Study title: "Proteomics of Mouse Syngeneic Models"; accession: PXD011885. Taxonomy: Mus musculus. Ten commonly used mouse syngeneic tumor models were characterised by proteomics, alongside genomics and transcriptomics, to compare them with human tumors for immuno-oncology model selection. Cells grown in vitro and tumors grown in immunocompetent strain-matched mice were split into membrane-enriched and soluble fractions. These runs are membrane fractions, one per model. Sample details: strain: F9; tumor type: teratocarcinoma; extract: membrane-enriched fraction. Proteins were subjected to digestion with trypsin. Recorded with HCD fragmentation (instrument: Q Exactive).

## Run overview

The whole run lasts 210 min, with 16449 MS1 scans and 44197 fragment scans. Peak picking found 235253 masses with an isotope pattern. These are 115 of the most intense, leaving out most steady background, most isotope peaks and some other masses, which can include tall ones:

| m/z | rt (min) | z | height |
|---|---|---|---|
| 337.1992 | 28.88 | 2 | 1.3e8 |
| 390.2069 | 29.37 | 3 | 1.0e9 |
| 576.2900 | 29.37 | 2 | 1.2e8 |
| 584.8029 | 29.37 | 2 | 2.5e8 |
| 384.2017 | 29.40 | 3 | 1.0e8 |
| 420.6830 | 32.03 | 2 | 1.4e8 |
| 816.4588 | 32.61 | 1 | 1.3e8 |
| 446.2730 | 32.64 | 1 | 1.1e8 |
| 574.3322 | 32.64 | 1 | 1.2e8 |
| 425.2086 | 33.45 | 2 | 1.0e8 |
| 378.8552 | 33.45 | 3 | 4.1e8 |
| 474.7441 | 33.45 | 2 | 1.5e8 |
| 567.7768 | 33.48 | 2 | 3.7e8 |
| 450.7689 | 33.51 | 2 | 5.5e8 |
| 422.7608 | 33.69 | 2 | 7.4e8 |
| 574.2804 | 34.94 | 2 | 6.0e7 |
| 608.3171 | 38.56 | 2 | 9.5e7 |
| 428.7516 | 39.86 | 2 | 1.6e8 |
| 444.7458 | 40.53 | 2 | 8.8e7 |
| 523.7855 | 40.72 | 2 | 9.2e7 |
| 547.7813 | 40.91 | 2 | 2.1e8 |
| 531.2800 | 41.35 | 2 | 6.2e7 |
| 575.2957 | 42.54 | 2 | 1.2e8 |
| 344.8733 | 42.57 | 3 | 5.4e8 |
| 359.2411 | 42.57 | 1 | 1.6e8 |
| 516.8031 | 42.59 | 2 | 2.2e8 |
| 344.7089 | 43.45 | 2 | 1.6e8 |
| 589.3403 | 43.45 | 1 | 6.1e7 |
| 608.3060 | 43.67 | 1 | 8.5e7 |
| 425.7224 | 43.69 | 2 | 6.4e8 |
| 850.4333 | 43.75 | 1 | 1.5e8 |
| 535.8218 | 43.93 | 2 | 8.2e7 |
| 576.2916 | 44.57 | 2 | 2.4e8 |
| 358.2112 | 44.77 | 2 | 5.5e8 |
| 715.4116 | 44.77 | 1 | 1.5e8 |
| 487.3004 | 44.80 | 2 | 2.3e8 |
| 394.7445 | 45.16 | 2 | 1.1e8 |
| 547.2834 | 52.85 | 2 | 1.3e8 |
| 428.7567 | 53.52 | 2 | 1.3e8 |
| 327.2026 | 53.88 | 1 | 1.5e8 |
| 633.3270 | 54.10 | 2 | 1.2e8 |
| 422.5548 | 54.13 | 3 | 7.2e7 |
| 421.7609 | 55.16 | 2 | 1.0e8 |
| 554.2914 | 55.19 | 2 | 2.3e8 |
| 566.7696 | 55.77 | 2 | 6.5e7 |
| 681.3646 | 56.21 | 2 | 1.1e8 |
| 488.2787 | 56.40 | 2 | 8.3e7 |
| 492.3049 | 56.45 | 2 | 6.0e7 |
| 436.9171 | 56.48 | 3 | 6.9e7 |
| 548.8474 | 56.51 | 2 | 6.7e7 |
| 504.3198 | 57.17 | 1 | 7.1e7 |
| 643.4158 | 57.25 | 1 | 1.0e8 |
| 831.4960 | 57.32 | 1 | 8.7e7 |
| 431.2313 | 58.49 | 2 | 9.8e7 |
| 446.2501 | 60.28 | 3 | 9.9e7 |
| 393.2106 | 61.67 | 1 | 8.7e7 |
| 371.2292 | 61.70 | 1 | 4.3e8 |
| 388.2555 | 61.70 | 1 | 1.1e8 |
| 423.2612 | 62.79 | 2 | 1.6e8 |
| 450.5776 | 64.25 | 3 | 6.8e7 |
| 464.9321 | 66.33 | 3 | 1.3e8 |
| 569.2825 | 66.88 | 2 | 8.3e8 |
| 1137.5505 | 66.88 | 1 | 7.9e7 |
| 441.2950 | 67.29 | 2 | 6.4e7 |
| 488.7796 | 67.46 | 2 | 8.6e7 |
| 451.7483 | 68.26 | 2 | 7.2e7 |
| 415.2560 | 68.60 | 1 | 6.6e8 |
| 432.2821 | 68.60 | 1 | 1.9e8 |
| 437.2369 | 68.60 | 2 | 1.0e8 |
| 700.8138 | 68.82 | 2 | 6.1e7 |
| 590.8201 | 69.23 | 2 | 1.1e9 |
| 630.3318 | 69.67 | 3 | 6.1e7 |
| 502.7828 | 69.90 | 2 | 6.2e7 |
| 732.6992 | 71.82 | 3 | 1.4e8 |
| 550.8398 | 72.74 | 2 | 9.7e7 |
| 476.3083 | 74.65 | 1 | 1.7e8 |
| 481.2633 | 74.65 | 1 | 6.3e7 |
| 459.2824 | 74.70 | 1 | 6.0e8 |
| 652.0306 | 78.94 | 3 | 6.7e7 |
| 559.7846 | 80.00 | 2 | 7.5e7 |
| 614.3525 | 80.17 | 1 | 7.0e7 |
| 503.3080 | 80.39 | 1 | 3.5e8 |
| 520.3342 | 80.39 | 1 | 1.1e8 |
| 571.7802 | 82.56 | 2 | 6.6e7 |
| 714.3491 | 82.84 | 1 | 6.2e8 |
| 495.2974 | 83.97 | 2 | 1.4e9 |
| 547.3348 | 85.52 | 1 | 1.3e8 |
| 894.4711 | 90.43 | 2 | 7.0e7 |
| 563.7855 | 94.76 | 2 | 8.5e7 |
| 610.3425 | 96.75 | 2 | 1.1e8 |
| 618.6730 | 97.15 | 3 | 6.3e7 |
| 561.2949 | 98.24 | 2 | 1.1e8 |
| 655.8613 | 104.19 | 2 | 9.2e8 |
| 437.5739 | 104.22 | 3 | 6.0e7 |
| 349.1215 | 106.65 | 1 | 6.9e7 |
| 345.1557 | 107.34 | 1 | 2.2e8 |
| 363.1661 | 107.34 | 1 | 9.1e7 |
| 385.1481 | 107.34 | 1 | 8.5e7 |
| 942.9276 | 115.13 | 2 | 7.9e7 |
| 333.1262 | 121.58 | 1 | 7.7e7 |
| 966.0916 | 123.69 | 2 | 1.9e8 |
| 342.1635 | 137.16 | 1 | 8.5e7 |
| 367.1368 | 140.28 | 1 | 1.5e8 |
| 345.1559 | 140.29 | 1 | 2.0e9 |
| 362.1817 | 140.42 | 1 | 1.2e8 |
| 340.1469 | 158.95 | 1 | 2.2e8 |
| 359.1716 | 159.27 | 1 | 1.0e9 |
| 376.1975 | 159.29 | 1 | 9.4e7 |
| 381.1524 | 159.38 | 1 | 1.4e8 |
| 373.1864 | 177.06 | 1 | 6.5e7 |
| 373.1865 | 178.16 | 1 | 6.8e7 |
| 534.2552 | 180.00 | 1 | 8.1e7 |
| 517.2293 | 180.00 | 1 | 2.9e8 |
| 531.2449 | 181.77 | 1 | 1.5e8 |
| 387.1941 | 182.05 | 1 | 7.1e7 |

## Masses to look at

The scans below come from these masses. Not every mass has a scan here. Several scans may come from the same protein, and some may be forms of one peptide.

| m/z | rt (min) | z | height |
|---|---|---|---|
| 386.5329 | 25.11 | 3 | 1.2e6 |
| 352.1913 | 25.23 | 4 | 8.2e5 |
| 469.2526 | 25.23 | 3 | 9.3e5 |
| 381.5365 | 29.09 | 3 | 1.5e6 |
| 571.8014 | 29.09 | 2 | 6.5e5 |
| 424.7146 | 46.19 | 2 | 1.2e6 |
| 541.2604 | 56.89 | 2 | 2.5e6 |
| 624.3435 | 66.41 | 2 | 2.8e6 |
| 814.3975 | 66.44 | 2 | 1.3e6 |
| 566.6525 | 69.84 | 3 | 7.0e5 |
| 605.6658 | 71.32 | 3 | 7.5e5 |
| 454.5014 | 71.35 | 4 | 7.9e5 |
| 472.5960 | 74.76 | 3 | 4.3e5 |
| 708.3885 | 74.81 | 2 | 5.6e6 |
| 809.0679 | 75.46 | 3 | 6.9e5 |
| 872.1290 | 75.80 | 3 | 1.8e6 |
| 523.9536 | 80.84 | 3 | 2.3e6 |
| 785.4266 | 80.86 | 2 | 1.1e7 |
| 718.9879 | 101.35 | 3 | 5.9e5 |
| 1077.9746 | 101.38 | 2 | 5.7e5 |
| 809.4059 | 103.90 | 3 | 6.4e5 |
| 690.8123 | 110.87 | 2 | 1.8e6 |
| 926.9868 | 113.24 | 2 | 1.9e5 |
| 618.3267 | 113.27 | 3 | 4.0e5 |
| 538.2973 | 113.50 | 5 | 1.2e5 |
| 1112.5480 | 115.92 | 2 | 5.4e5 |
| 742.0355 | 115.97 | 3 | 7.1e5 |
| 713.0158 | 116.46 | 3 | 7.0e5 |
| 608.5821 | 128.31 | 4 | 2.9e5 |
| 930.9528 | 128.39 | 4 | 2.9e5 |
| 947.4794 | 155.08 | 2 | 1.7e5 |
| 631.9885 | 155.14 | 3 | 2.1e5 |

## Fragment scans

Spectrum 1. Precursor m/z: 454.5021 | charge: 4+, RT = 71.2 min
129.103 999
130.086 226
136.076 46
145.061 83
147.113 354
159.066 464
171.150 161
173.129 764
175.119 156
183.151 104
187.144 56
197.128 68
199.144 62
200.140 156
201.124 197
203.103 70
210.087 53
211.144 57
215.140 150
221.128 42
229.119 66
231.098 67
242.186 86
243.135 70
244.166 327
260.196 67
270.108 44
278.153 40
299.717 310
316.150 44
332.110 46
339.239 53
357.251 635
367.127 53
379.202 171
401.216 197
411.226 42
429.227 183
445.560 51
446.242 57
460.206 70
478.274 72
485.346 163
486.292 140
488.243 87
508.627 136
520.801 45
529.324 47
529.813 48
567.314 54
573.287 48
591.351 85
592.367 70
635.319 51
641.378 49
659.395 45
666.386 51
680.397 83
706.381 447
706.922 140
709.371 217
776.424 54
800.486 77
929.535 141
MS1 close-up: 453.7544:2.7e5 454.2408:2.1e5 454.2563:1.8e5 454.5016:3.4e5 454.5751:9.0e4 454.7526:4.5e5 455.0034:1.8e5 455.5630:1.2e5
Peptide: DGTELELKESDIKPLK (confidence 99%)
Interpreted peaks:
129.103 999 y1-H2O
130.086 226 y1-NH3
136.076 46 ?
145.061 83 a2
147.113 354 y1
159.066 464 ?
171.150 161 ?
173.129 764 ?
175.119 156 ?
183.151 104 ?
187.144 56 ?
197.128 68 ?
199.144 62 ?
200.140 156 ?
201.124 197 ?
203.103 70 ?
210.087 53 ?
211.144 57 ?
215.140 150 ?
221.128 42 ?
229.119 66 ?
231.098 67 ?
242.186 86 y2-H2O
243.135 70 ?
244.166 327 ?
260.196 67 y2
270.108 44 ?
278.153 40 ?
299.717 310 y5(2+)
316.150 44 SDI internal
332.110 46 ESD internal
339.239 53 y3-H2O
357.251 635 y3
367.127 53 ?
379.202 171 ?
401.216 197 ?
411.226 42 ?
429.227 183 ?
445.560 51 ?
446.242 57 ?
460.206 70 KESD internal
478.274 72 ?
485.346 163 y4
486.292 140 ?
488.243 87 ?
508.627 136 ?
520.801 45 y9-NH3(2+)
529.324 47 y9(2+)
529.813 48 ?
567.314 54 y15(3+)
573.287 48 ?
591.351 85 ?
592.367 70 ?
635.319 51 ?
641.378 49 y11-H2O(2+)
659.395 45 ?
666.386 51 ?
680.397 83 ?
706.381 447 ?
706.922 140 y12(2+)
709.371 217 ?
776.424 54 ?
800.486 77 y7
929.535 141 y8

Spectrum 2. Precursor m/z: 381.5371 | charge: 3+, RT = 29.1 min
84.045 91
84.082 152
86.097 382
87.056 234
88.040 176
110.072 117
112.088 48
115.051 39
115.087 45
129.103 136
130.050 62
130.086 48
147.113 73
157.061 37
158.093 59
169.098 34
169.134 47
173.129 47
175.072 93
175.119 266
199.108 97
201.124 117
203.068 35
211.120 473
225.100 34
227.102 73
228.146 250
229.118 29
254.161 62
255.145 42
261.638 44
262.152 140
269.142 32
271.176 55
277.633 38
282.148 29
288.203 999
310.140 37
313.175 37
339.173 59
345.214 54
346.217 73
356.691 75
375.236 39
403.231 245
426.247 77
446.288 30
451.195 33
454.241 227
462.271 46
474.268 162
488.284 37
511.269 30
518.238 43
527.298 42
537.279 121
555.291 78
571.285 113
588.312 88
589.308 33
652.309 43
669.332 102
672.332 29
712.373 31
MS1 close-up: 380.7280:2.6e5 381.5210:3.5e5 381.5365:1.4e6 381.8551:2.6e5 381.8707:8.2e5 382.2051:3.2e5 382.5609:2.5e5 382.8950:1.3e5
Peptide: ARPETNADLR (confidence 99%)
Interpreted peaks:
84.045 91 immonium E-H2O
84.082 152 ?
86.097 382 immonium L/I
87.056 234 immonium N
88.040 176 immonium D
110.072 117 ?
112.088 48 immonium R-NH3
115.051 39 ?
115.087 45 ?
129.103 136 ?
130.050 62 ?
130.086 48 ?
147.113 73 ?
157.061 37 ?
158.093 59 y1-NH3
169.098 34 ?
169.134 47 ?
173.129 47 ?
175.072 93 ?
175.119 266 y1
199.108 97 PE-CO internal
201.124 117 DL-CO internal
203.068 35 ?
211.120 473 b2-NH3
225.100 34 ?
227.102 73 PE internal
228.146 250 b2
229.118 29 DL internal
254.161 62 RP internal
255.145 42 ?
261.638 44 ?
262.152 140 ?
269.142 32 b5-H2O(2+)
271.176 55 y2-NH3
277.633 38 ?
282.148 29 ?
288.203 999 y2
310.140 37 ?
313.175 37 ?
339.173 59 ?
345.214 54 ?
346.217 73 ?
356.691 75 ?
375.236 39 ?
403.231 245 y3
426.247 77 a4
446.288 30 ?
451.195 33 ?
454.241 227 b4
462.271 46 ?
474.268 162 y4
488.284 37 ?
511.269 30 ?
518.238 43 ?
527.298 42 a5
537.279 121 b5-H2O
555.291 78 b5
571.285 113 y5-NH3
588.312 88 y5
589.308 33 ?
652.309 43 b6-NH3
669.332 102 b6
672.332 29 y6-NH3
712.373 31 ?

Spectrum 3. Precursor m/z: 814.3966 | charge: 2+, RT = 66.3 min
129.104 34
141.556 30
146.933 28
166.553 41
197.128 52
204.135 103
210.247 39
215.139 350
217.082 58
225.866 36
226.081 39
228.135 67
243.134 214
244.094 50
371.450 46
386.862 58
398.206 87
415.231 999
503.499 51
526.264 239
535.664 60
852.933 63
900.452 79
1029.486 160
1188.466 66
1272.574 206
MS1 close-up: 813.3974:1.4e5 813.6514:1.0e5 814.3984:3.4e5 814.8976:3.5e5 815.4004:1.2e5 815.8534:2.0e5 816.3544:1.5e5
Peptide: EILNEEDEIQPNGK (confidence 90%)
Interpreted peaks:
129.104 34 y1-H2O
141.556 30 ?
146.933 28 ?
166.553 41 ?
197.128 52 ?
204.135 103 y2
210.247 39 ?
215.139 350 a2
217.082 58 ?
225.866 36 ?
226.081 39 NE-H2O internal
228.135 67 LN internal
243.134 214 b2
244.094 50 NE internal
371.450 46 ?
386.862 58 ?
398.206 87 y4-NH3
415.231 999 y4
503.499 51 ?
526.264 239 y5-NH3
535.664 60 ?
852.933 63 ?
900.452 79 y8
1029.486 160 y9
1188.466 66 ?
1272.574 206 y11

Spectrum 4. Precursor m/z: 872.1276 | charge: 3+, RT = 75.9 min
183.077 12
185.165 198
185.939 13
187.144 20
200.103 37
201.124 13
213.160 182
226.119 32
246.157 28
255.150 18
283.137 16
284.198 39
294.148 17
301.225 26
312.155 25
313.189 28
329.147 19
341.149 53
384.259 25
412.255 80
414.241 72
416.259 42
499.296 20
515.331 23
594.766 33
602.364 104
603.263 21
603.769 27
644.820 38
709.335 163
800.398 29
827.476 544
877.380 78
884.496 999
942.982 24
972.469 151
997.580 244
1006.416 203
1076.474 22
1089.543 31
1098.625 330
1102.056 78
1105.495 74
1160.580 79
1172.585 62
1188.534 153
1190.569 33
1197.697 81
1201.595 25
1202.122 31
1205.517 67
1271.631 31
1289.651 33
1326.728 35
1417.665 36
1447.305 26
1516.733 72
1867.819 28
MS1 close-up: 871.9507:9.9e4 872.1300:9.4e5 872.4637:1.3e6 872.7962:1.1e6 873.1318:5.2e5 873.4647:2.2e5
Peptide: VIAQPENHAEAQEVTIGPQSVAVAR (confidence 99%)
Interpreted peaks:
183.077 12 ?
185.165 198 a2
185.939 13 ?
187.144 20 ?
200.103 37 AQ internal
201.124 13 VT internal
213.160 182 b2
226.119 32 QP internal
246.157 28 y2
255.150 18 ?
283.137 16 ?
284.198 39 b3
294.148 17 ?
301.225 26 ?
312.155 25 ?
313.189 28 IAQ internal
329.147 19 EAQ internal
341.149 53 ?
384.259 25 a4
412.255 80 b4
414.241 72 y8(2+)
416.259 42 y4
499.296 20 y10(2+)
515.331 23 y5
594.766 33 ?
602.364 104 y6
603.263 21 ?
603.769 27 ?
644.820 38 b12(2+)
709.335 163 b13(2+)
800.398 29 b15-H2O(2+)
827.476 544 y8
877.380 78 ?
884.496 999 y9
942.982 24 b18(2+)
972.469 151 ?
997.580 244 y10
1006.416 203 ?
1076.474 22 ?
1089.543 31 b10
1098.625 330 y11
1102.056 78 y21(2+)
1105.495 74 ?
1160.580 79 b11
1172.585 62 ?
1188.534 153 ?
1190.569 33 ?
1197.697 81 y12
1201.595 25 y23(2+)
1202.122 31 ?
1205.517 67 ?
1271.631 31 ?
1289.651 33 ?
1326.728 35 y13
1417.665 36 b13
1447.305 26 ?
1516.733 72 b14
1867.819 28 ?

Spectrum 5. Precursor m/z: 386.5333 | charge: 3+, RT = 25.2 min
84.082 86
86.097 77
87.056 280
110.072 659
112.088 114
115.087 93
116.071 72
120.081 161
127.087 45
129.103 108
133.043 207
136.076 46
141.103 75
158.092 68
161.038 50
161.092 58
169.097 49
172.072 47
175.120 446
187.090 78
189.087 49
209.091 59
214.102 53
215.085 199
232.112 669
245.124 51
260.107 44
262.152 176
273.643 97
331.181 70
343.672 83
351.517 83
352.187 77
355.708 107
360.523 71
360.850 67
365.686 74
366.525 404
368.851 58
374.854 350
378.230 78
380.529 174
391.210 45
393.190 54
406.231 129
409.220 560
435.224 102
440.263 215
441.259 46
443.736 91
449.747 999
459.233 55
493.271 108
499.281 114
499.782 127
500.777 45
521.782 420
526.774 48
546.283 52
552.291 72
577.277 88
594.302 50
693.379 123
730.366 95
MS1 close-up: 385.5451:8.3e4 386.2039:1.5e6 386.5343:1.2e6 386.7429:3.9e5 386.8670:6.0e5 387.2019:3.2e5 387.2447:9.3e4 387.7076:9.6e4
Peptide: C[+57.0215]VSTGGRPPAR (confidence 99%)
Interpreted peaks:
84.082 86 ?
86.097 77 ?
87.056 280 ?
110.072 659 ?
112.088 114 immonium R-NH3
115.087 93 ?
116.071 72 ?
120.081 161 ?
127.087 45 ?
129.103 108 ?
133.043 207 a1
136.076 46 ?
141.103 75 ?
158.092 68 y1-NH3
161.038 50 ?
161.092 58 ?
169.097 49 ?
172.072 47 ?
175.120 446 y1
187.090 78 ?
189.087 49 ?
209.091 59 ?
214.102 53 ?
215.085 199 ?
232.112 669 a2
245.124 51 ?
260.107 44 b2
262.152 176 ?
273.643 97 ?
331.181 70 ?
343.672 83 ?
351.517 83 ?
352.187 77 ?
355.708 107 y7(2+)
360.523 71 ?
360.850 67 ?
365.686 74 ?
366.525 404 ?
368.851 58 ?
374.854 350 ?
378.230 78 ?
380.529 174 parent-H2O(3+)
391.210 45 ?
393.190 54 ?
406.231 129 y8(2+)
409.220 560 ?
435.224 102 ?
440.263 215 y4
441.259 46 ?
443.736 91 ?
449.747 999 y9(2+)
459.233 55 ?
493.271 108 ?
499.281 114 y10(2+)
499.782 127 y10(2+) isotope
500.777 45 ?
521.782 420 ?
526.774 48 ?
546.283 52 ?
552.291 72 ?
577.277 88 ?
594.302 50 ?
693.379 123 y7-NH3
730.366 95 ?

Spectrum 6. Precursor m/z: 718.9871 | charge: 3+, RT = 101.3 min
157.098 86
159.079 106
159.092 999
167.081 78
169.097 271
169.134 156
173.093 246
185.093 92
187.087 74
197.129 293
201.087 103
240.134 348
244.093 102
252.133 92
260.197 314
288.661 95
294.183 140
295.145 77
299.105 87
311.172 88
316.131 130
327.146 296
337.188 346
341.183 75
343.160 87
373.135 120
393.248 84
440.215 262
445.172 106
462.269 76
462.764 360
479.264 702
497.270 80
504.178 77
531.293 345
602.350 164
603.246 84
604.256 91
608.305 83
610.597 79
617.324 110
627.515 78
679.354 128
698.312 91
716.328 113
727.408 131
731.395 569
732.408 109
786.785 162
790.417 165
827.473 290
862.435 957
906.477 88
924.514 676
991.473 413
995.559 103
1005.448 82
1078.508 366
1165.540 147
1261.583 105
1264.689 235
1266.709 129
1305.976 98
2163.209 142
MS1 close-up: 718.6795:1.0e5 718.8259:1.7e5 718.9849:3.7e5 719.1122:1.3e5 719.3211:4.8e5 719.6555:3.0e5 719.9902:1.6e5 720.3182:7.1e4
Peptide: GTWEELC[+57.0215]NSSEMENEVLK (confidence 99%)
Interpreted peaks:
157.098 86 ?
159.079 106 b2
159.092 999 immonium W
167.081 78 ?
169.097 271 ?
169.134 156 ?
173.093 246 ?
185.093 92 ?
187.087 74 ?
197.129 293 ?
201.087 103 ?
240.134 348 ?
244.093 102 ?
252.133 92 ?
260.197 314 y2
288.661 95 ?
294.183 140 ?
295.145 77 ?
299.105 87 ?
311.172 88 ?
316.131 130 ?
327.146 296 b3-H2O
337.188 346 ?
341.183 75 ?
343.160 87 NEV internal
373.135 120 ENE internal
393.248 84 ?
440.215 262 ?
445.172 106 WEE internal
462.269 76 ?
462.764 360 ?
479.264 702 ?
497.270 80 ?
504.178 77 EMEN internal
531.293 345 ?
602.350 164 y5
603.246 84 b5
604.256 91 ?
608.305 83 ?
610.597 79 ?
617.324 110 ?
627.515 78 ?
679.354 128 ?
698.312 91 b6-H2O
716.328 113 b6
727.408 131 ?
731.395 569 y6
732.408 109 ?
786.785 162 ?
790.417 165 ?
827.473 290 ?
862.435 957 y7
906.477 88 ?
924.514 676 ?
991.473 413 y8
995.559 103 ?
1005.448 82 ?
1078.508 366 y9
1165.540 147 y10
1261.583 105 y11-H2O
1264.689 235 ?
1266.709 129 ?
1305.976 98 ?
2163.209 142 ?

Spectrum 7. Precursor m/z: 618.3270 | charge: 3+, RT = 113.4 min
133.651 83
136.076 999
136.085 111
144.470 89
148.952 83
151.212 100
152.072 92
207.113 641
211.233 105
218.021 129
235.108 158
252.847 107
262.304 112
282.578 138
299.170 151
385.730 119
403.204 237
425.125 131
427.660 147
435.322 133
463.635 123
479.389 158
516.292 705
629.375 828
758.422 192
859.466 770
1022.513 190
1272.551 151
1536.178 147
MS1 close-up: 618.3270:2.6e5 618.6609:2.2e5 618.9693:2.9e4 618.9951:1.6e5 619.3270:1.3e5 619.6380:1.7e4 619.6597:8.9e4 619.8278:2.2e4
Peptide: AYAQALNVYTELLNNR (confidence 90%)
Interpreted peaks:
133.651 83 ?
136.076 999 immonium Y
136.085 111 ?
144.470 89 ?
148.952 83 ?
151.212 100 ?
152.072 92 ?
207.113 641 a2
211.233 105 ?
218.021 129 ?
235.108 158 b2
252.847 107 ?
262.304 112 ?
282.578 138 ?
299.170 151 ALN internal
385.730 119 ?
403.204 237 y3
425.125 131 ?
427.660 147 ?
435.322 133 ?
463.635 123 ?
479.389 158 ?
516.292 705 y4
629.375 828 y5
758.422 192 y6
859.466 770 y7
1022.513 190 y8
1272.551 151 ?
1536.178 147 ?

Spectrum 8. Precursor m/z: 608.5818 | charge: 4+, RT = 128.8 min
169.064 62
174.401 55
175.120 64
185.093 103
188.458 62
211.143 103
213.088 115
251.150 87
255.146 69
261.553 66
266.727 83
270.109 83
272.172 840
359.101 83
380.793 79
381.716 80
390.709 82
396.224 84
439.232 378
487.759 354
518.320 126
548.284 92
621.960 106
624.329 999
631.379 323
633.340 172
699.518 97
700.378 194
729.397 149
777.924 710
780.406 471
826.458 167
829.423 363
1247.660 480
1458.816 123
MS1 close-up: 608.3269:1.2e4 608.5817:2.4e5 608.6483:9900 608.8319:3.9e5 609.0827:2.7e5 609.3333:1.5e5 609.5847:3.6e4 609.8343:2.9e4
Peptide: DPGLLHFPPPLPALHELWEPR (confidence 98%)
Interpreted peaks:
169.064 62 ?
174.401 55 ?
175.120 64 y1
185.093 103 a2
188.458 62 ?
211.143 103 PL internal
213.088 115 b2
251.150 87 LH internal
255.146 69 y2-NH3
261.553 66 ?
266.727 83 ?
270.109 83 b3
272.172 840 y2
359.101 83 ?
380.793 79 ?
381.716 80 ?
390.709 82 b7(2+)
396.224 84 ?
439.232 378 b8(2+)
487.759 354 b9(2+)
518.320 126 ?
548.284 92 PALHE internal
621.960 106 ?
624.329 999 y10(2+)
631.379 323 ?
633.340 172 b6
699.518 97 ?
700.378 194 y5
729.397 149 y12(2+)
777.924 710 y13(2+)
780.406 471 b7
826.458 167 y14(2+)
829.423 363 y6
1247.660 480 y10
1458.816 123 ?

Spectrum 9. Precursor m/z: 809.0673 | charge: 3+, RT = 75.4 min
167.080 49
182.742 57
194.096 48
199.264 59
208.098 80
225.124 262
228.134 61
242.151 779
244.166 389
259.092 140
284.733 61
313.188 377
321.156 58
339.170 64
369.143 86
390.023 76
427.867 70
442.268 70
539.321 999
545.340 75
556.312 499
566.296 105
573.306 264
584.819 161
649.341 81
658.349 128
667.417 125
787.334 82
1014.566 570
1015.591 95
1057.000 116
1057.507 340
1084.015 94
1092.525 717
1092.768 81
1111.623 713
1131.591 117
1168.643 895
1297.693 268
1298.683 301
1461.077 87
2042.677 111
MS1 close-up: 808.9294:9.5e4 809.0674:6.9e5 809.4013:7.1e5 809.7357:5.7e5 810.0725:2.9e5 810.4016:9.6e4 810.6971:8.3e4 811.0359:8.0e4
Peptide: LQAADEEEELEGPPSYKPPTPK (confidence 90%)
Interpreted peaks:
167.080 49 ?
182.742 57 ?
194.096 48 ?
199.264 59 ?
208.098 80 ?
225.124 262 b2-NH3
228.134 61 ?
242.151 779 b2
244.166 389 y2
259.092 140 EE internal
284.733 61 ?
313.188 377 b3
321.156 58 ?
339.170 64 GPPS internal
369.143 86 ?
390.023 76 ?
427.867 70 ?
442.268 70 y4
539.321 999 y5
545.340 75 ?
556.312 499 y10(2+)
566.296 105 ?
573.306 264 PPSYK internal
584.819 161 y11(2+)
649.341 81 y12(2+)
658.349 128 ?
667.417 125 y6
787.334 82 ?
1014.566 570 y9
1015.591 95 ?
1057.000 116 y19(2+)
1057.507 340 ?
1084.015 94 y20-NH3(2+)
1092.525 717 y20(2+)
1092.768 81 ?
1111.623 713 y10
1131.591 117 ?
1168.643 895 y11
1297.693 268 y12
1298.683 301 ?
1461.077 87 ?
2042.677 111 ?

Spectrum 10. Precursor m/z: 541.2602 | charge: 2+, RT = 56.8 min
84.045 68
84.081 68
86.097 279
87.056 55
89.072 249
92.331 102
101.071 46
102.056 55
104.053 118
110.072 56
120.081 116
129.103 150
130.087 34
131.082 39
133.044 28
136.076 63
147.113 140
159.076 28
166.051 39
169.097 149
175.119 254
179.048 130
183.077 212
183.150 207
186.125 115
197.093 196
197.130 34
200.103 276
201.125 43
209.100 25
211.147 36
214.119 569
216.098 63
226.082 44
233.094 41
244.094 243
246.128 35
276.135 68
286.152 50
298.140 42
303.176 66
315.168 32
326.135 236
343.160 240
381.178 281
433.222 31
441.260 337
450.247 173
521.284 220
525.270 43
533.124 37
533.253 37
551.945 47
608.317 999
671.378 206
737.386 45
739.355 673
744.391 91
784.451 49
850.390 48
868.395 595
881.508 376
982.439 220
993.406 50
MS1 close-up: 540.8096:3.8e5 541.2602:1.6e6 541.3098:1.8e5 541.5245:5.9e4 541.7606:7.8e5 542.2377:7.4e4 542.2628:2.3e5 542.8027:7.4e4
Peptide: VNEMSAFQR (confidence 99%)
Interpreted peaks:
84.045 68 immonium E-H2O
84.081 68 ?
86.097 279 ?
87.056 55 immonium N
89.072 249 ?
92.331 102 ?
101.071 46 immonium Q
102.056 55 immonium E
104.053 118 immonium M
110.072 56 ?
120.081 116 immonium F
129.103 150 ?
130.087 34 ?
131.082 39 SA-CO internal
133.044 28 ?
136.076 63 ?
147.113 140 ?
159.076 28 SA internal
166.051 39 ?
169.097 149 ?
175.119 254 y1
179.048 130 ?
183.077 212 ?
183.150 207 ?
186.125 115 a2
197.093 196 b2-NH3
197.130 34 ?
200.103 276 ?
201.125 43 ?
209.100 25 ?
211.147 36 ?
214.119 569 b2
216.098 63 NE-CO internal
226.082 44 NE-H2O internal
233.094 41 ?
244.094 243 NE internal
246.128 35 ?
276.135 68 FQ internal
286.152 50 y2-NH3
298.140 42 ?
303.176 66 y2
315.168 32 a3
326.135 236 b3-NH3
343.160 240 b3
381.178 281 ?
433.222 31 y3-NH3
441.260 337 ?
450.247 173 y3
521.284 220 y4
525.270 43 ?
533.124 37 ?
533.253 37 ?
551.945 47 ?
608.317 999 y5
671.378 206 ?
737.386 45 ?
739.355 673 y6
744.391 91 ?
784.451 49 ?
850.390 48 y7-H2O
868.395 595 y7
881.508 376 ?
982.439 220 y8
993.406 50 ?

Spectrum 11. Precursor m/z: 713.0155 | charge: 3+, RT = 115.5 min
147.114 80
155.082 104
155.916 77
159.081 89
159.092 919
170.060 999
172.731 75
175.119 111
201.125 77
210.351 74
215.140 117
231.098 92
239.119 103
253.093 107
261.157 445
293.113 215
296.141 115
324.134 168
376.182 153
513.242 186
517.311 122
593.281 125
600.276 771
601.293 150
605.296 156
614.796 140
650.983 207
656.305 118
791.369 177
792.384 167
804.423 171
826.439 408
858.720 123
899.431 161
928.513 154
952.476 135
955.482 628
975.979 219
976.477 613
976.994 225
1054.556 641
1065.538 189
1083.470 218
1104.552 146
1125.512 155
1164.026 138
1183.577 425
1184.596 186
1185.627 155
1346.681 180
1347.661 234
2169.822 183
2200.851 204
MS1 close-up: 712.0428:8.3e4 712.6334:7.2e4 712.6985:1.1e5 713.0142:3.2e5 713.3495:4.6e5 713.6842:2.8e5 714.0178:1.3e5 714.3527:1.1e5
Peptide: WPGSSLYYEVEILSHDNK (confidence 99%)
Interpreted peaks:
147.114 80 y1
155.082 104 PG internal
155.916 77 ?
159.081 89 ?
159.092 919 immonium W
170.060 999 ?
172.731 75 ?
175.119 111 ?
201.125 77 SL internal
210.351 74 ?
215.140 117 ?
231.098 92 ?
239.119 103 ?
253.093 107 HD internal
261.157 445 y2
293.113 215 YE internal
296.141 115 ?
324.134 168 ?
376.182 153 y3
513.242 186 y4
517.311 122 ?
593.281 125 ?
600.276 771 y5
601.293 150 ?
605.296 156 PGSSLY internal
614.796 140 ?
650.983 207 y17(3+)
656.305 118 ?
791.369 177 b7
792.384 167 ?
804.423 171 ?
826.439 408 y7
858.720 123 ?
899.431 161 ?
928.513 154 ?
952.476 135 ?
955.482 628 y8
975.979 219 y17(2+)
976.477 613 ?
976.994 225 ?
1054.556 641 y9
1065.538 189 ?
1083.470 218 b9
1104.552 146 ?
1125.512 155 ?
1164.026 138 ?
1183.577 425 y10
1184.596 186 ?
1185.627 155 ?
1346.681 180 y11
1347.661 234 ?
2169.822 183 ?
2200.851 204 ?

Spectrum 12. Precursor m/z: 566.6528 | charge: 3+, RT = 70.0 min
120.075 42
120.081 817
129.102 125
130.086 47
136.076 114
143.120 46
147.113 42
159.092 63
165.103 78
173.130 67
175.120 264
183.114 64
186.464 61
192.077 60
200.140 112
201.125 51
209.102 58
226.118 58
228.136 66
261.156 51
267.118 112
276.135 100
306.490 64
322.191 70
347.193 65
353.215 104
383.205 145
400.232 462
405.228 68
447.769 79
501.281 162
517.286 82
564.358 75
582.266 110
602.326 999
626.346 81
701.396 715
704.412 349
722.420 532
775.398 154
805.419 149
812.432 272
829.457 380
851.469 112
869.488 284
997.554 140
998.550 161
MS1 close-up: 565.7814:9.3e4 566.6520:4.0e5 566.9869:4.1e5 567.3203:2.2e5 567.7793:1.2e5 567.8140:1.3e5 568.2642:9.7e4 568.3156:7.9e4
Peptide: KGPAPLGTFQVTTPQR (confidence 99%)
Interpreted peaks:
120.075 42 ?
120.081 817 immonium F
129.102 125 ?
130.086 47 ?
136.076 114 ?
143.120 46 ?
147.113 42 ?
159.092 63 ?
165.103 78 ?
173.130 67 VT-CO internal
175.120 264 y1
183.114 64 VT-H2O internal
186.464 61 ?
192.077 60 ?
200.140 112 QV-CO internal
201.125 51 VT internal
209.102 58 ?
226.118 58 PQ internal
228.136 66 QV internal
261.156 51 ?
267.118 112 ?
276.135 100 FQ internal
306.490 64 ?
322.191 70 ?
347.193 65 ?
353.215 104 ?
383.205 145 y3-NH3
400.232 462 y3
405.228 68 ?
447.769 79 ?
501.281 162 y4
517.286 82 ?
564.358 75 b6
582.266 110 ?
602.326 999 y5
626.346 81 ?
701.396 715 y6
704.412 349 b8-H2O
722.420 532 b8
775.398 154 ?
805.419 149 ?
812.432 272 y7-NH3
829.457 380 y7
851.469 112 b9-H2O
869.488 284 b9
997.554 140 b10
998.550 161 b10 isotope

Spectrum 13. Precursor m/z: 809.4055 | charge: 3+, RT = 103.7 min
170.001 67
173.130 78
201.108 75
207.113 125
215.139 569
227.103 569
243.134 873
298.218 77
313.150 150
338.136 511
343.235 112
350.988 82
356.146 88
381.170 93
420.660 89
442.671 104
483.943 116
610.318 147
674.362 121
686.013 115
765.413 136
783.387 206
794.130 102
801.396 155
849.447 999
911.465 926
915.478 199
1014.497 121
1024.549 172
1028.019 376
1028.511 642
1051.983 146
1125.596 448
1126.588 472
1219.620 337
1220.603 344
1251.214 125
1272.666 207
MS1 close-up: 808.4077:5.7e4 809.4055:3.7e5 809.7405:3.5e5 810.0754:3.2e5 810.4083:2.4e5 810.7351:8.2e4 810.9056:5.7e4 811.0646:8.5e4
Peptide: LEEPEMPSQLFTLGASEHSPVK (confidence 90%)
Interpreted peaks:
170.001 67 ?
173.130 78 ?
201.108 75 ?
207.113 125 ?
215.139 569 a2
227.103 569 EP internal
243.134 873 b2
298.218 77 ?
313.150 150 PSQ internal
338.136 511 EEP-H2O internal
343.235 112 y3
350.988 82 ?
356.146 88 EEP internal
381.170 93 ?
420.660 89 ?
442.671 104 ?
483.943 116 ?
610.318 147 ?
674.362 121 ?
686.013 115 ?
765.413 136 ?
783.387 206 ?
794.130 102 ?
801.396 155 ?
849.447 999 y16(2+)
911.465 926 y9
915.478 199 ?
1014.497 121 ?
1024.549 172 y10
1028.019 376 y19(2+)
1028.511 642 y19(2+) isotope
1051.983 146 ?
1125.596 448 y11
1126.588 472 ?
1219.620 337 ?
1220.603 344 ?
1251.214 125 ?
1272.666 207 y12

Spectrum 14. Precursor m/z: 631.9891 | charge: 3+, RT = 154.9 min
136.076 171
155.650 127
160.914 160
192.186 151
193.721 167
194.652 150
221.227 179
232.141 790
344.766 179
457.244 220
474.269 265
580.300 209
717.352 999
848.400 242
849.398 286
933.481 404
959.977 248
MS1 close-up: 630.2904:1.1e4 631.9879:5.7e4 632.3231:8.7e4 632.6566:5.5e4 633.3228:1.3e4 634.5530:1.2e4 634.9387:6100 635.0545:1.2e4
Peptide: MPSLIIYDIMNELEGR (confidence 90%)
Interpreted peaks:
136.076 171 immonium Y
155.650 127 ?
160.914 160 ?
192.186 151 ?
193.721 167 ?
194.652 150 ?
221.227 179 ?
232.141 790 y2
344.766 179 ?
457.244 220 y4-NH3
474.269 265 y4
580.300 209 ?
717.352 999 y6
848.400 242 y7
849.398 286 ?
933.481 404 b8
959.977 248 ?

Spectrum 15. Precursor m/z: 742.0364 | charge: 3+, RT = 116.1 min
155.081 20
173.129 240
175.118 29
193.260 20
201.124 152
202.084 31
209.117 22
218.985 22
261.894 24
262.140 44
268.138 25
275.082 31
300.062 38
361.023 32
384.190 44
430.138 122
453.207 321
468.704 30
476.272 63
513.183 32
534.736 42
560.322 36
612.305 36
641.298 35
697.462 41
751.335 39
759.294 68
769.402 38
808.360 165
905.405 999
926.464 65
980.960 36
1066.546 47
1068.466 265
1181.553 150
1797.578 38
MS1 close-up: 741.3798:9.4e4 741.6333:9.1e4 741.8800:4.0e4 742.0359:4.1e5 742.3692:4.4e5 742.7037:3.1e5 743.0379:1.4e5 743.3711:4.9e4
Peptide: SINSVDGLASVLYPGC[+57.0215]DTLDK (confidence 90%)
Interpreted peaks:
155.081 20 PG internal
173.129 240 a2
175.118 29 ?
193.260 20 ?
201.124 152 b2
202.084 31 NS internal
209.117 22 ?
218.985 22 ?
261.894 24 ?
262.140 44 y2
268.138 25 ?
275.082 31 ?
300.062 38 ?
361.023 32 ?
384.190 44 b4-H2O
430.138 122 PGC[+57.0215]D internal
453.207 321 y8(2+)
468.704 30 ?
476.272 63 y4
513.183 32 ?
534.736 42 y9(2+)
560.322 36 ?
612.305 36 ?
641.298 35 ?
697.462 41 ?
751.335 39 y6
759.294 68 ?
769.402 38 ?
808.360 165 y7
905.405 999 y8
926.464 65 b10-H2O
980.960 36 ?
1066.546 47 ?
1068.466 265 y9
1181.553 150 y10
1797.578 38 ?

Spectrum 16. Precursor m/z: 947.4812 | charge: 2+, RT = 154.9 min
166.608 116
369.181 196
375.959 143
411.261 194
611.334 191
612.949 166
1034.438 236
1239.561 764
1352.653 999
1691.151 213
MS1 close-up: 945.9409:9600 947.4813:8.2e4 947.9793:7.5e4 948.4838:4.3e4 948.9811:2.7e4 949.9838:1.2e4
Peptide: MPSLIIYDIMNELEGR (confidence 60%)
Interpreted peaks:
166.608 116 ?
369.181 196 ?
375.959 143 ?
411.261 194 PSLI internal
611.334 191 ?
612.949 166 ?
1034.438 236 ?
1239.561 764 y10
1352.653 999 y11
1691.151 213 ?

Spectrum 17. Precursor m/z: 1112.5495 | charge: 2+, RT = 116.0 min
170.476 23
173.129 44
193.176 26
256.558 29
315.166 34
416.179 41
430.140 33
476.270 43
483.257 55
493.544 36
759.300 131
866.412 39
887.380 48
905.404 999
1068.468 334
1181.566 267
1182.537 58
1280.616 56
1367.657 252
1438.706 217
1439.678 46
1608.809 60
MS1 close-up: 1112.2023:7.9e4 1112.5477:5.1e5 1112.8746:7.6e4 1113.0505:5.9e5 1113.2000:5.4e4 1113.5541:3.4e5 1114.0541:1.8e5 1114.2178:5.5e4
The same neutral mass as scan 15, at another charge and at about the same time. Shared peaks include that scan's y4, y8, y9 and y10.
Peptide: SINSVDGLASVLYPGC[+57.0215]DTLDK (confidence 90%)
Interpreted peaks:
170.476 23 ?
173.129 44 a2
193.176 26 ?
256.558 29 ?
315.166 34 b3
416.179 41 NSVD internal
430.140 33 PGC[+57.0215]D internal
476.270 43 y4
483.257 55 b5-H2O
493.544 36 ?
759.300 131 ?
866.412 39 ?
887.380 48 y8-H2O
905.404 999 y8
1068.468 334 y9
1181.566 267 y10
1182.537 58 ?
1280.616 56 y11
1367.657 252 y12
1438.706 217 y13
1439.678 46 ?
1608.809 60 y15

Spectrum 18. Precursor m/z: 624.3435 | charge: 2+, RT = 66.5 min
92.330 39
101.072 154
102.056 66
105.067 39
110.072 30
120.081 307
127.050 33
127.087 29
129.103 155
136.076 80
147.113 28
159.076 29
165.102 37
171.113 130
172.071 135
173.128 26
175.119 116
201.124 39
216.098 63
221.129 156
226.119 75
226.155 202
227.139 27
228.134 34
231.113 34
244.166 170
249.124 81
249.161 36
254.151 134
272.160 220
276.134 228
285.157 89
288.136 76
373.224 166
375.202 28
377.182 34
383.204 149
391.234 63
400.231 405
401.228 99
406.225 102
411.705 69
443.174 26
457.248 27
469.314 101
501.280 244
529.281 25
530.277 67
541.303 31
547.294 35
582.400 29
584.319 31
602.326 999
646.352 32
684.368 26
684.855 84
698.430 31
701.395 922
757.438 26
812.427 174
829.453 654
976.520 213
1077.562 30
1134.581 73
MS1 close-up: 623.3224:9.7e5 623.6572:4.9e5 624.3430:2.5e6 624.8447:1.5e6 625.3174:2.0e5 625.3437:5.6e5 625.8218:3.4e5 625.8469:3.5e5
Against scan 12, this peptide measures about 450.26 Da lighter. Recurring here: scan 12's y1, y3, y4, y5, y6 and y7. Moved by the same mass: that scan's b8 to 272.160 (b3 here).
Peptide: LGTFQVTTPQR (confidence 99%)
Interpreted peaks:
92.330 39 ?
101.072 154 immonium Q
102.056 66 ?
105.067 39 ?
110.072 30 ?
120.081 307 immonium F
127.050 33 ?
127.087 29 ?
129.103 155 ?
136.076 80 ?
147.113 28 ?
159.076 29 GT internal
165.102 37 ?
171.113 130 b2
172.071 135 ?
173.128 26 VT-CO internal
175.119 116 y1
201.124 39 VT internal
216.098 63 ?
221.129 156 TF-CO internal
226.119 75 PQ internal
226.155 202 ?
227.139 27 ?
228.134 34 QV internal
231.113 34 TF-H2O internal
244.166 170 a3
249.124 81 TF internal
249.161 36 ?
254.151 134 b3-H2O
272.160 220 b3
276.134 228 FQ internal
285.157 89 ?
288.136 76 ?
373.224 166 ?
375.202 28 FQV internal
377.182 34 TFQ internal
383.204 149 y3-NH3
391.234 63 ?
400.231 405 y3
401.228 99 ?
406.225 102 y7-H2O(2+)
411.705 69 ?
443.174 26 ?
457.248 27 ?
469.314 101 ?
501.280 244 y4
529.281 25 b5-H2O
530.277 67 y9-H2O(2+)
541.303 31 ?
547.294 35 ?
582.400 29 ?
584.319 31 y5-H2O
602.326 999 y5
646.352 32 b6
684.368 26 y6-NH3
684.855 84 ?
698.430 31 ?
701.395 922 y6
757.438 26 ?
812.427 174 y7-NH3
829.453 654 y7
976.520 213 y8
1077.562 30 y9
1134.581 73 y10

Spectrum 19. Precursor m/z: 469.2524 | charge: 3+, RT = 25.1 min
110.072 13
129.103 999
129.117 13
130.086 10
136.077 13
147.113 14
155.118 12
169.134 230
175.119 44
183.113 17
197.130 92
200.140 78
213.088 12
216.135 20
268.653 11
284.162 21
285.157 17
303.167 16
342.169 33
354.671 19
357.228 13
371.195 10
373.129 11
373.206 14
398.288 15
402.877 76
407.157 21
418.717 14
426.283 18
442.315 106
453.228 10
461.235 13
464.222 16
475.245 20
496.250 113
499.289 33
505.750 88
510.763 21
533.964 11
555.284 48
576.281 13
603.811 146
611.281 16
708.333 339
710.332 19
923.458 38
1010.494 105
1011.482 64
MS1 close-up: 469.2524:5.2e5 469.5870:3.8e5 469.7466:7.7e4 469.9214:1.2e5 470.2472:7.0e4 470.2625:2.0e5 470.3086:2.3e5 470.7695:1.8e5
Peptide: AKPVSSKPDSAYR (confidence 90%)
Interpreted peaks:
110.072 13 ?
129.103 999 ?
129.117 13 ?
130.086 10 ?
136.077 13 immonium Y
147.113 14 ?
155.118 12 ?
169.134 230 ?
175.119 44 y1
183.113 17 b2-NH3
197.130 92 ?
200.140 78 b2
213.088 12 ?
216.135 20 ?
268.653 11 ?
284.162 21 PVS internal
285.157 17 SSK-H2O internal
303.167 16 SSK internal
342.169 33 ?
354.671 19 y6(2+)
357.228 13 ?
371.195 10 PVSS internal
373.129 11 ?
373.206 14 ?
398.288 15 ?
402.877 76 y11(3+)
407.157 21 ?
418.717 14 y7(2+)
426.283 18 ?
442.315 106 ?
453.228 10 y8-H2O(2+)
461.235 13 ?
464.222 16 ?
475.245 20 ?
496.250 113 y4
499.289 33 PVSSK internal
505.750 88 y9(2+)
510.763 21 ?
533.964 11 ?
555.284 48 y10(2+)
576.281 13 ?
603.811 146 y11(2+)
611.281 16 y5
708.333 339 y6
710.332 19 ?
923.458 38 y8
1010.494 105 y9
1011.482 64 ?

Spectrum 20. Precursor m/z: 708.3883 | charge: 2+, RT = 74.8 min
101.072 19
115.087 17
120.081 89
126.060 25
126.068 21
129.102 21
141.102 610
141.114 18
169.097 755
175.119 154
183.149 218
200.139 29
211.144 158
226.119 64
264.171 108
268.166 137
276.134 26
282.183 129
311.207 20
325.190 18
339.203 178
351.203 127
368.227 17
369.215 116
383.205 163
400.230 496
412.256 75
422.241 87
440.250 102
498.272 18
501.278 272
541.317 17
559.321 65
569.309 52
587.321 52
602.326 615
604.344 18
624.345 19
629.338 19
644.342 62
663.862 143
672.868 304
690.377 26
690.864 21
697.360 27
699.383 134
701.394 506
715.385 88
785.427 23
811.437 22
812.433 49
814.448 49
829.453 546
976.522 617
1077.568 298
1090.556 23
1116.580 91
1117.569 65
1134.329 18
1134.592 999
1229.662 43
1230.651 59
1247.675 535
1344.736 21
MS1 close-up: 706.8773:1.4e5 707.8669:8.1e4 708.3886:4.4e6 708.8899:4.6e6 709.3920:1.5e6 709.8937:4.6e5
Relative to scan 18, this peptide measures about 168.09 Da heavier. Shared peaks include scan 18's y3, y4, y5, y6, y7, y8, y9 and y10. Moved by the same mass: that scan's b2 to 339.203 (b4 here), b3 to 440.250 (b5 here), b6 to 814.448 (b8 here).
Peptide: APLGTFQVTTPQR (confidence 99%)
Interpreted peaks:
101.072 19 immonium Q
115.087 17 ?
120.081 89 immonium F
126.060 25 ?
126.068 21 ?
129.102 21 ?
141.102 610 a2
141.114 18 ?
169.097 755 b2
175.119 154 y1
183.149 218 PL-CO internal
200.139 29 ?
211.144 158 PL internal
226.119 64 PQ internal
264.171 108 b3-H2O
268.166 137 PLG internal
276.134 26 FQ internal
282.183 129 b3
311.207 20 a4
325.190 18 ?
339.203 178 b4
351.203 127 y6(2+)
368.227 17 ?
369.215 116 PLGT internal
383.205 163 y3-NH3
400.230 496 y3
412.256 75 a5
422.241 87 b5-H2O
440.250 102 b5
498.272 18 ?
501.278 272 y4
541.317 17 ?
559.321 65 a6
569.309 52 b6-H2O
587.321 52 b6
602.326 615 y5
604.344 18 ?
624.345 19 y11(2+)
629.338 19 ?
644.342 62 PLGTFQ internal
663.862 143 y12-H2O(2+)
672.868 304 y12(2+)
690.377 26 ?
690.864 21 ?
697.360 27 ?
699.383 134 parent-H2O(2+)
701.394 506 y6
715.385 88 b7
785.427 23 ?
811.437 22 y7-H2O
812.433 49 y7-NH3
814.448 49 b8
829.453 546 y7
976.522 617 y8
1077.568 298 y9
1090.556 23 ?
1116.580 91 y10-H2O
1117.569 65 y10-NH3
1134.329 18 ?
1134.592 999 y10
1229.662 43 y11-H2O
1230.651 59 y11-NH3
1247.675 535 y11
1344.736 21 y12

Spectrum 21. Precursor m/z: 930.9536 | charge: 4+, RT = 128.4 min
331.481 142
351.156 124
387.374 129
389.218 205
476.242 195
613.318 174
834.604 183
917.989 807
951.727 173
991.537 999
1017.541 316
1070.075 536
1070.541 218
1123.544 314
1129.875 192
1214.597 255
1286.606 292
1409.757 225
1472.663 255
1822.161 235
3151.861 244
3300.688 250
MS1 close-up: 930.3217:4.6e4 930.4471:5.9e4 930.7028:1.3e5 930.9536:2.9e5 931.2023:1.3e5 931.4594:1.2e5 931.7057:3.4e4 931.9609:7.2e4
Peptide: SNPEPTDYDWSTTSGVFPASAVAQGSQLLVHSVDR selected as M+2 (confidence 60%)
Interpreted peaks:
331.481 142 ?
351.156 124 ?
387.374 129 ?
389.218 205 y3
476.242 195 y4
613.318 174 y5
834.604 183 ?
917.989 807 y18(2+)
951.727 173 ?
991.537 999 y19(2+)
1017.541 316 ?
1070.075 536 ?
1070.541 218 ?
1123.544 314 ?
1129.875 192 ?
1214.597 255 ?
1286.606 292 ?
1409.757 225 y13
1472.663 255 ?
1822.161 235 ?
3151.861 244 ?
3300.688 250 ?

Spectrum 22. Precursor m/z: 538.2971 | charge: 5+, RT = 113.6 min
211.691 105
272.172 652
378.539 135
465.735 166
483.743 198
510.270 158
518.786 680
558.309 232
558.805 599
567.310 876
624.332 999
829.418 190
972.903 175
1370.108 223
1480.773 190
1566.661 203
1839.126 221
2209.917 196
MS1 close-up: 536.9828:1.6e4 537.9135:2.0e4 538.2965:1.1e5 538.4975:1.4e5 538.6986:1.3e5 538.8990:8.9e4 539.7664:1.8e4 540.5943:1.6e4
Compared with scan 8, this peptide measures about 256.15 Da heavier. Recurring here: that scan's y2, y6 and y10(2+). Shifted by that mass, divided by the ion's charge: that scan's b7(2+) to 518.786 (b9(2+) here), b8(2+) to 567.310 (b10(2+) here).
Peptide: QKDPGLLHFPPPLPALHELWEPR (confidence 90%)
Interpreted peaks:
211.691 105 ?
272.172 652 y2
378.539 135 b10(3+)
465.735 166 ?
483.743 198 y7(2+)
510.270 158 b9-NH3(2+)
518.786 680 b9(2+)
558.309 232 b10-H2O(2+)
558.805 599 ?
567.310 876 b10(2+)
624.332 999 y10(2+)
829.418 190 y6
972.903 175 ?
1370.108 223 ?
1480.773 190 ?
1566.661 203 ?
1839.126 221 ?
2209.917 196 ?

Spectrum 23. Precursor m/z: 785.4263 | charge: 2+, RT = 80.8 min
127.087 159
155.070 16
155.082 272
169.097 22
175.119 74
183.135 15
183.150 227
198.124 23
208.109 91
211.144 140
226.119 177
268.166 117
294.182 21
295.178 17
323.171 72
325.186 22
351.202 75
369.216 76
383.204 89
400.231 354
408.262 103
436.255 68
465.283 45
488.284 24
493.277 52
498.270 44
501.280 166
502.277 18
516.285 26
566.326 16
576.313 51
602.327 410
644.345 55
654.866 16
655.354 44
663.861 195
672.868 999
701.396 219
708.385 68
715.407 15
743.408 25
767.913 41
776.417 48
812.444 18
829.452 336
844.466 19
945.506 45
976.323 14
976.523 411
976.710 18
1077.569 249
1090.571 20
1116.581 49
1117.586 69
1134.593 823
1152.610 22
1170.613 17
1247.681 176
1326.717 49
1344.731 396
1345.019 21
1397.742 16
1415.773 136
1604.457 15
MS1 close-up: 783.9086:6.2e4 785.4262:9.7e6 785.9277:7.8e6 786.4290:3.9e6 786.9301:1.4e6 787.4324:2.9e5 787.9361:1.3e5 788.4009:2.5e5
Against scan 12, the neutral mass is about 128.10 Da lighter. Recurring here: scan 12's y1, y3, y4, y5, y6 and y7. Shifted by that mass: scan 12's b6 to 436.255 (b5 here).
Peptide: GPAPLGTFQVTTPQR (confidence 99%)
Interpreted peaks:
127.087 159 a2
155.070 16 ?
155.082 272 b2
169.097 22 PA internal
175.119 74 y1
183.135 15 ?
183.150 227 PL-CO internal
198.124 23 a3
208.109 91 b3-H2O
211.144 140 PL internal
226.119 177 b3
268.166 117 PLG internal
294.182 21 ?
295.178 17 a4
323.171 72 b4
325.186 22 ?
351.202 75 ?
369.216 76 PLGT internal
383.204 89 y3-NH3
400.231 354 y3
408.262 103 a5
436.255 68 b5
465.283 45 a6
488.284 24 ?
493.277 52 b6
498.270 44 ?
501.280 166 y4
502.277 18 ?
516.285 26 PLGTF internal
566.326 16 ?
576.313 51 b7-H2O
602.327 410 y5
644.345 55 PLGTFQ internal
654.866 16 ?
655.354 44 ?
663.861 195 y12-H2O(2+)
672.868 999 y12(2+)
701.396 219 y6
708.385 68 y13(2+)
715.407 15 ?
743.408 25 ?
767.913 41 ?
776.417 48 parent-H2O(2+)
812.444 18 ?
829.452 336 y7
844.466 19 ?
945.506 45 ?
976.323 14 ?
976.523 411 y8
976.710 18 ?
1077.569 249 y9
1090.571 20 ?
1116.581 49 y10-H2O
1117.586 69 ?
1134.593 823 y10
1152.610 22 b12-H2O
1170.613 17 b12
1247.681 176 y11
1326.717 49 y12-H2O
1344.731 396 y12
1345.019 21 ?
1397.742 16 ?
1415.773 136 y13
1604.457 15 ?

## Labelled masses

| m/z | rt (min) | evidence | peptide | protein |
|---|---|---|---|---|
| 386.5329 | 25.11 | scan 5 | C[+57.0215]VSTGGRPPAR | Nectin2 |
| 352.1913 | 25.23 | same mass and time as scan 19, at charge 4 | AKPVSSKPDSAYR | Acsl3 |
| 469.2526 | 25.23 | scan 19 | AKPVSSKPDSAYR | Acsl3 |
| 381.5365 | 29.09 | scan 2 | ARPETNADLR | Nectin2 |
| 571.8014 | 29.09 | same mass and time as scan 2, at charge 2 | ARPETNADLR | Nectin2 |
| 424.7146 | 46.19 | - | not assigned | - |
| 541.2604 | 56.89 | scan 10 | VNEMSAFQR | Acsl3 |
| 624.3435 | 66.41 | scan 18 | LGTFQVTTPQR | Lbr |
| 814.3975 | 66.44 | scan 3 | EILNEEDEIQPNGK | Acsl3 |
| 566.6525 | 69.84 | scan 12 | KGPAPLGTFQVTTPQR | Lbr |
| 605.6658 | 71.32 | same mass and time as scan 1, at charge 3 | DGTELELKESDIKPLK | Lbr |
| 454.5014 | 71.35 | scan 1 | DGTELELKESDIKPLK | Lbr |
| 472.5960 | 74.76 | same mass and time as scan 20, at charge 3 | APLGTFQVTTPQR | Lbr |
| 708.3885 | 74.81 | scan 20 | APLGTFQVTTPQR | Lbr |
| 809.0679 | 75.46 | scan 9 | LQAADEEEELEGPPSYKPPTPK | Nectin2 |
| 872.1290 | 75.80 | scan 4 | VIAQPENHAEAQEVTIGPQSVAVAR | Nectin2 |
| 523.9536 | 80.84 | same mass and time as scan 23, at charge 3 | GPAPLGTFQVTTPQR | Lbr |
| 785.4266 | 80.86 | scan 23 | GPAPLGTFQVTTPQR | Lbr |
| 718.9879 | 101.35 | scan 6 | GTWEELC[+57.0215]NSSEMENEVLK | Acsl3 |
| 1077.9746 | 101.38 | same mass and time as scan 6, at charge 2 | GTWEELC[+57.0215]NSSEMENEVLK | Acsl3 |
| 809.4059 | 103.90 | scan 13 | LEEPEMPSQLFTLGASEHSPVK | Nectin2 |
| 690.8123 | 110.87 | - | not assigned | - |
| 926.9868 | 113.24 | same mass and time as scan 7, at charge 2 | AYAQALNVYTELLNNR | Ptcd3 |
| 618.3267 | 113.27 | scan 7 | AYAQALNVYTELLNNR | Ptcd3 |
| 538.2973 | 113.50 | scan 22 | QKDPGLLHFPPPLPALHELWEPR | Lbr |
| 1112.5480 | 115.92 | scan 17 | SINSVDGLASVLYPGC[+57.0215]DTLDK | Acsl3 |
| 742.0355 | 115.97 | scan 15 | SINSVDGLASVLYPGC[+57.0215]DTLDK | Acsl3 |
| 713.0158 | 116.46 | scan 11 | WPGSSLYYEVEILSHDNK | Lbr |
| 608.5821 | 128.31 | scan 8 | DPGLLHFPPPLPALHELWEPR | Lbr |
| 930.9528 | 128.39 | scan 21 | SNPEPTDYDWSTTSGVFPASAVAQGSQLLVHSVDR selected as M+2 (uncertain) | Nectin2, if the peptide is right |
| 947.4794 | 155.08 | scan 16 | MPSLIIYDIMNELEGR (uncertain) | Ptcd3, if the peptide is right |
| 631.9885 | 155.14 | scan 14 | MPSLIIYDIMNELEGR | Ptcd3 |

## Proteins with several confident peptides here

- Scans 1, 8, 11, 12, 18, 20, 22 and 23: 8 peptides of Delta(14)-sterol reductase LBR (Lbr, Q3U9G9). These scans cover residues 16-33, 43-58, 200-215 and 246-268 of its 626 residues.
- Scans 2, 4, 5, 9 and 13: 5 peptides of Nectin-2 (Nectin2, P32507). These scans cover residues 103-112, 149-184, 382-403 and 406-427 of its 530 residues. Scan 21 may belong here too.
- Scans 3, 6, 10, 15, 17 and 19: 5 peptides of Fatty acid CoA ligase Acsl3 (Acsl3, Q9CZW4). These scans cover residues 57-90, 109-122, 398-406 and 643-660 of its 720 residues.
- Scans 7 and 14: 2 peptides of Small ribosomal subunit protein mS39 (Ptcd3, Q14C51). These scans cover residues 270-285 and 388-403 of its 685 residues. Scan 16 may belong here too.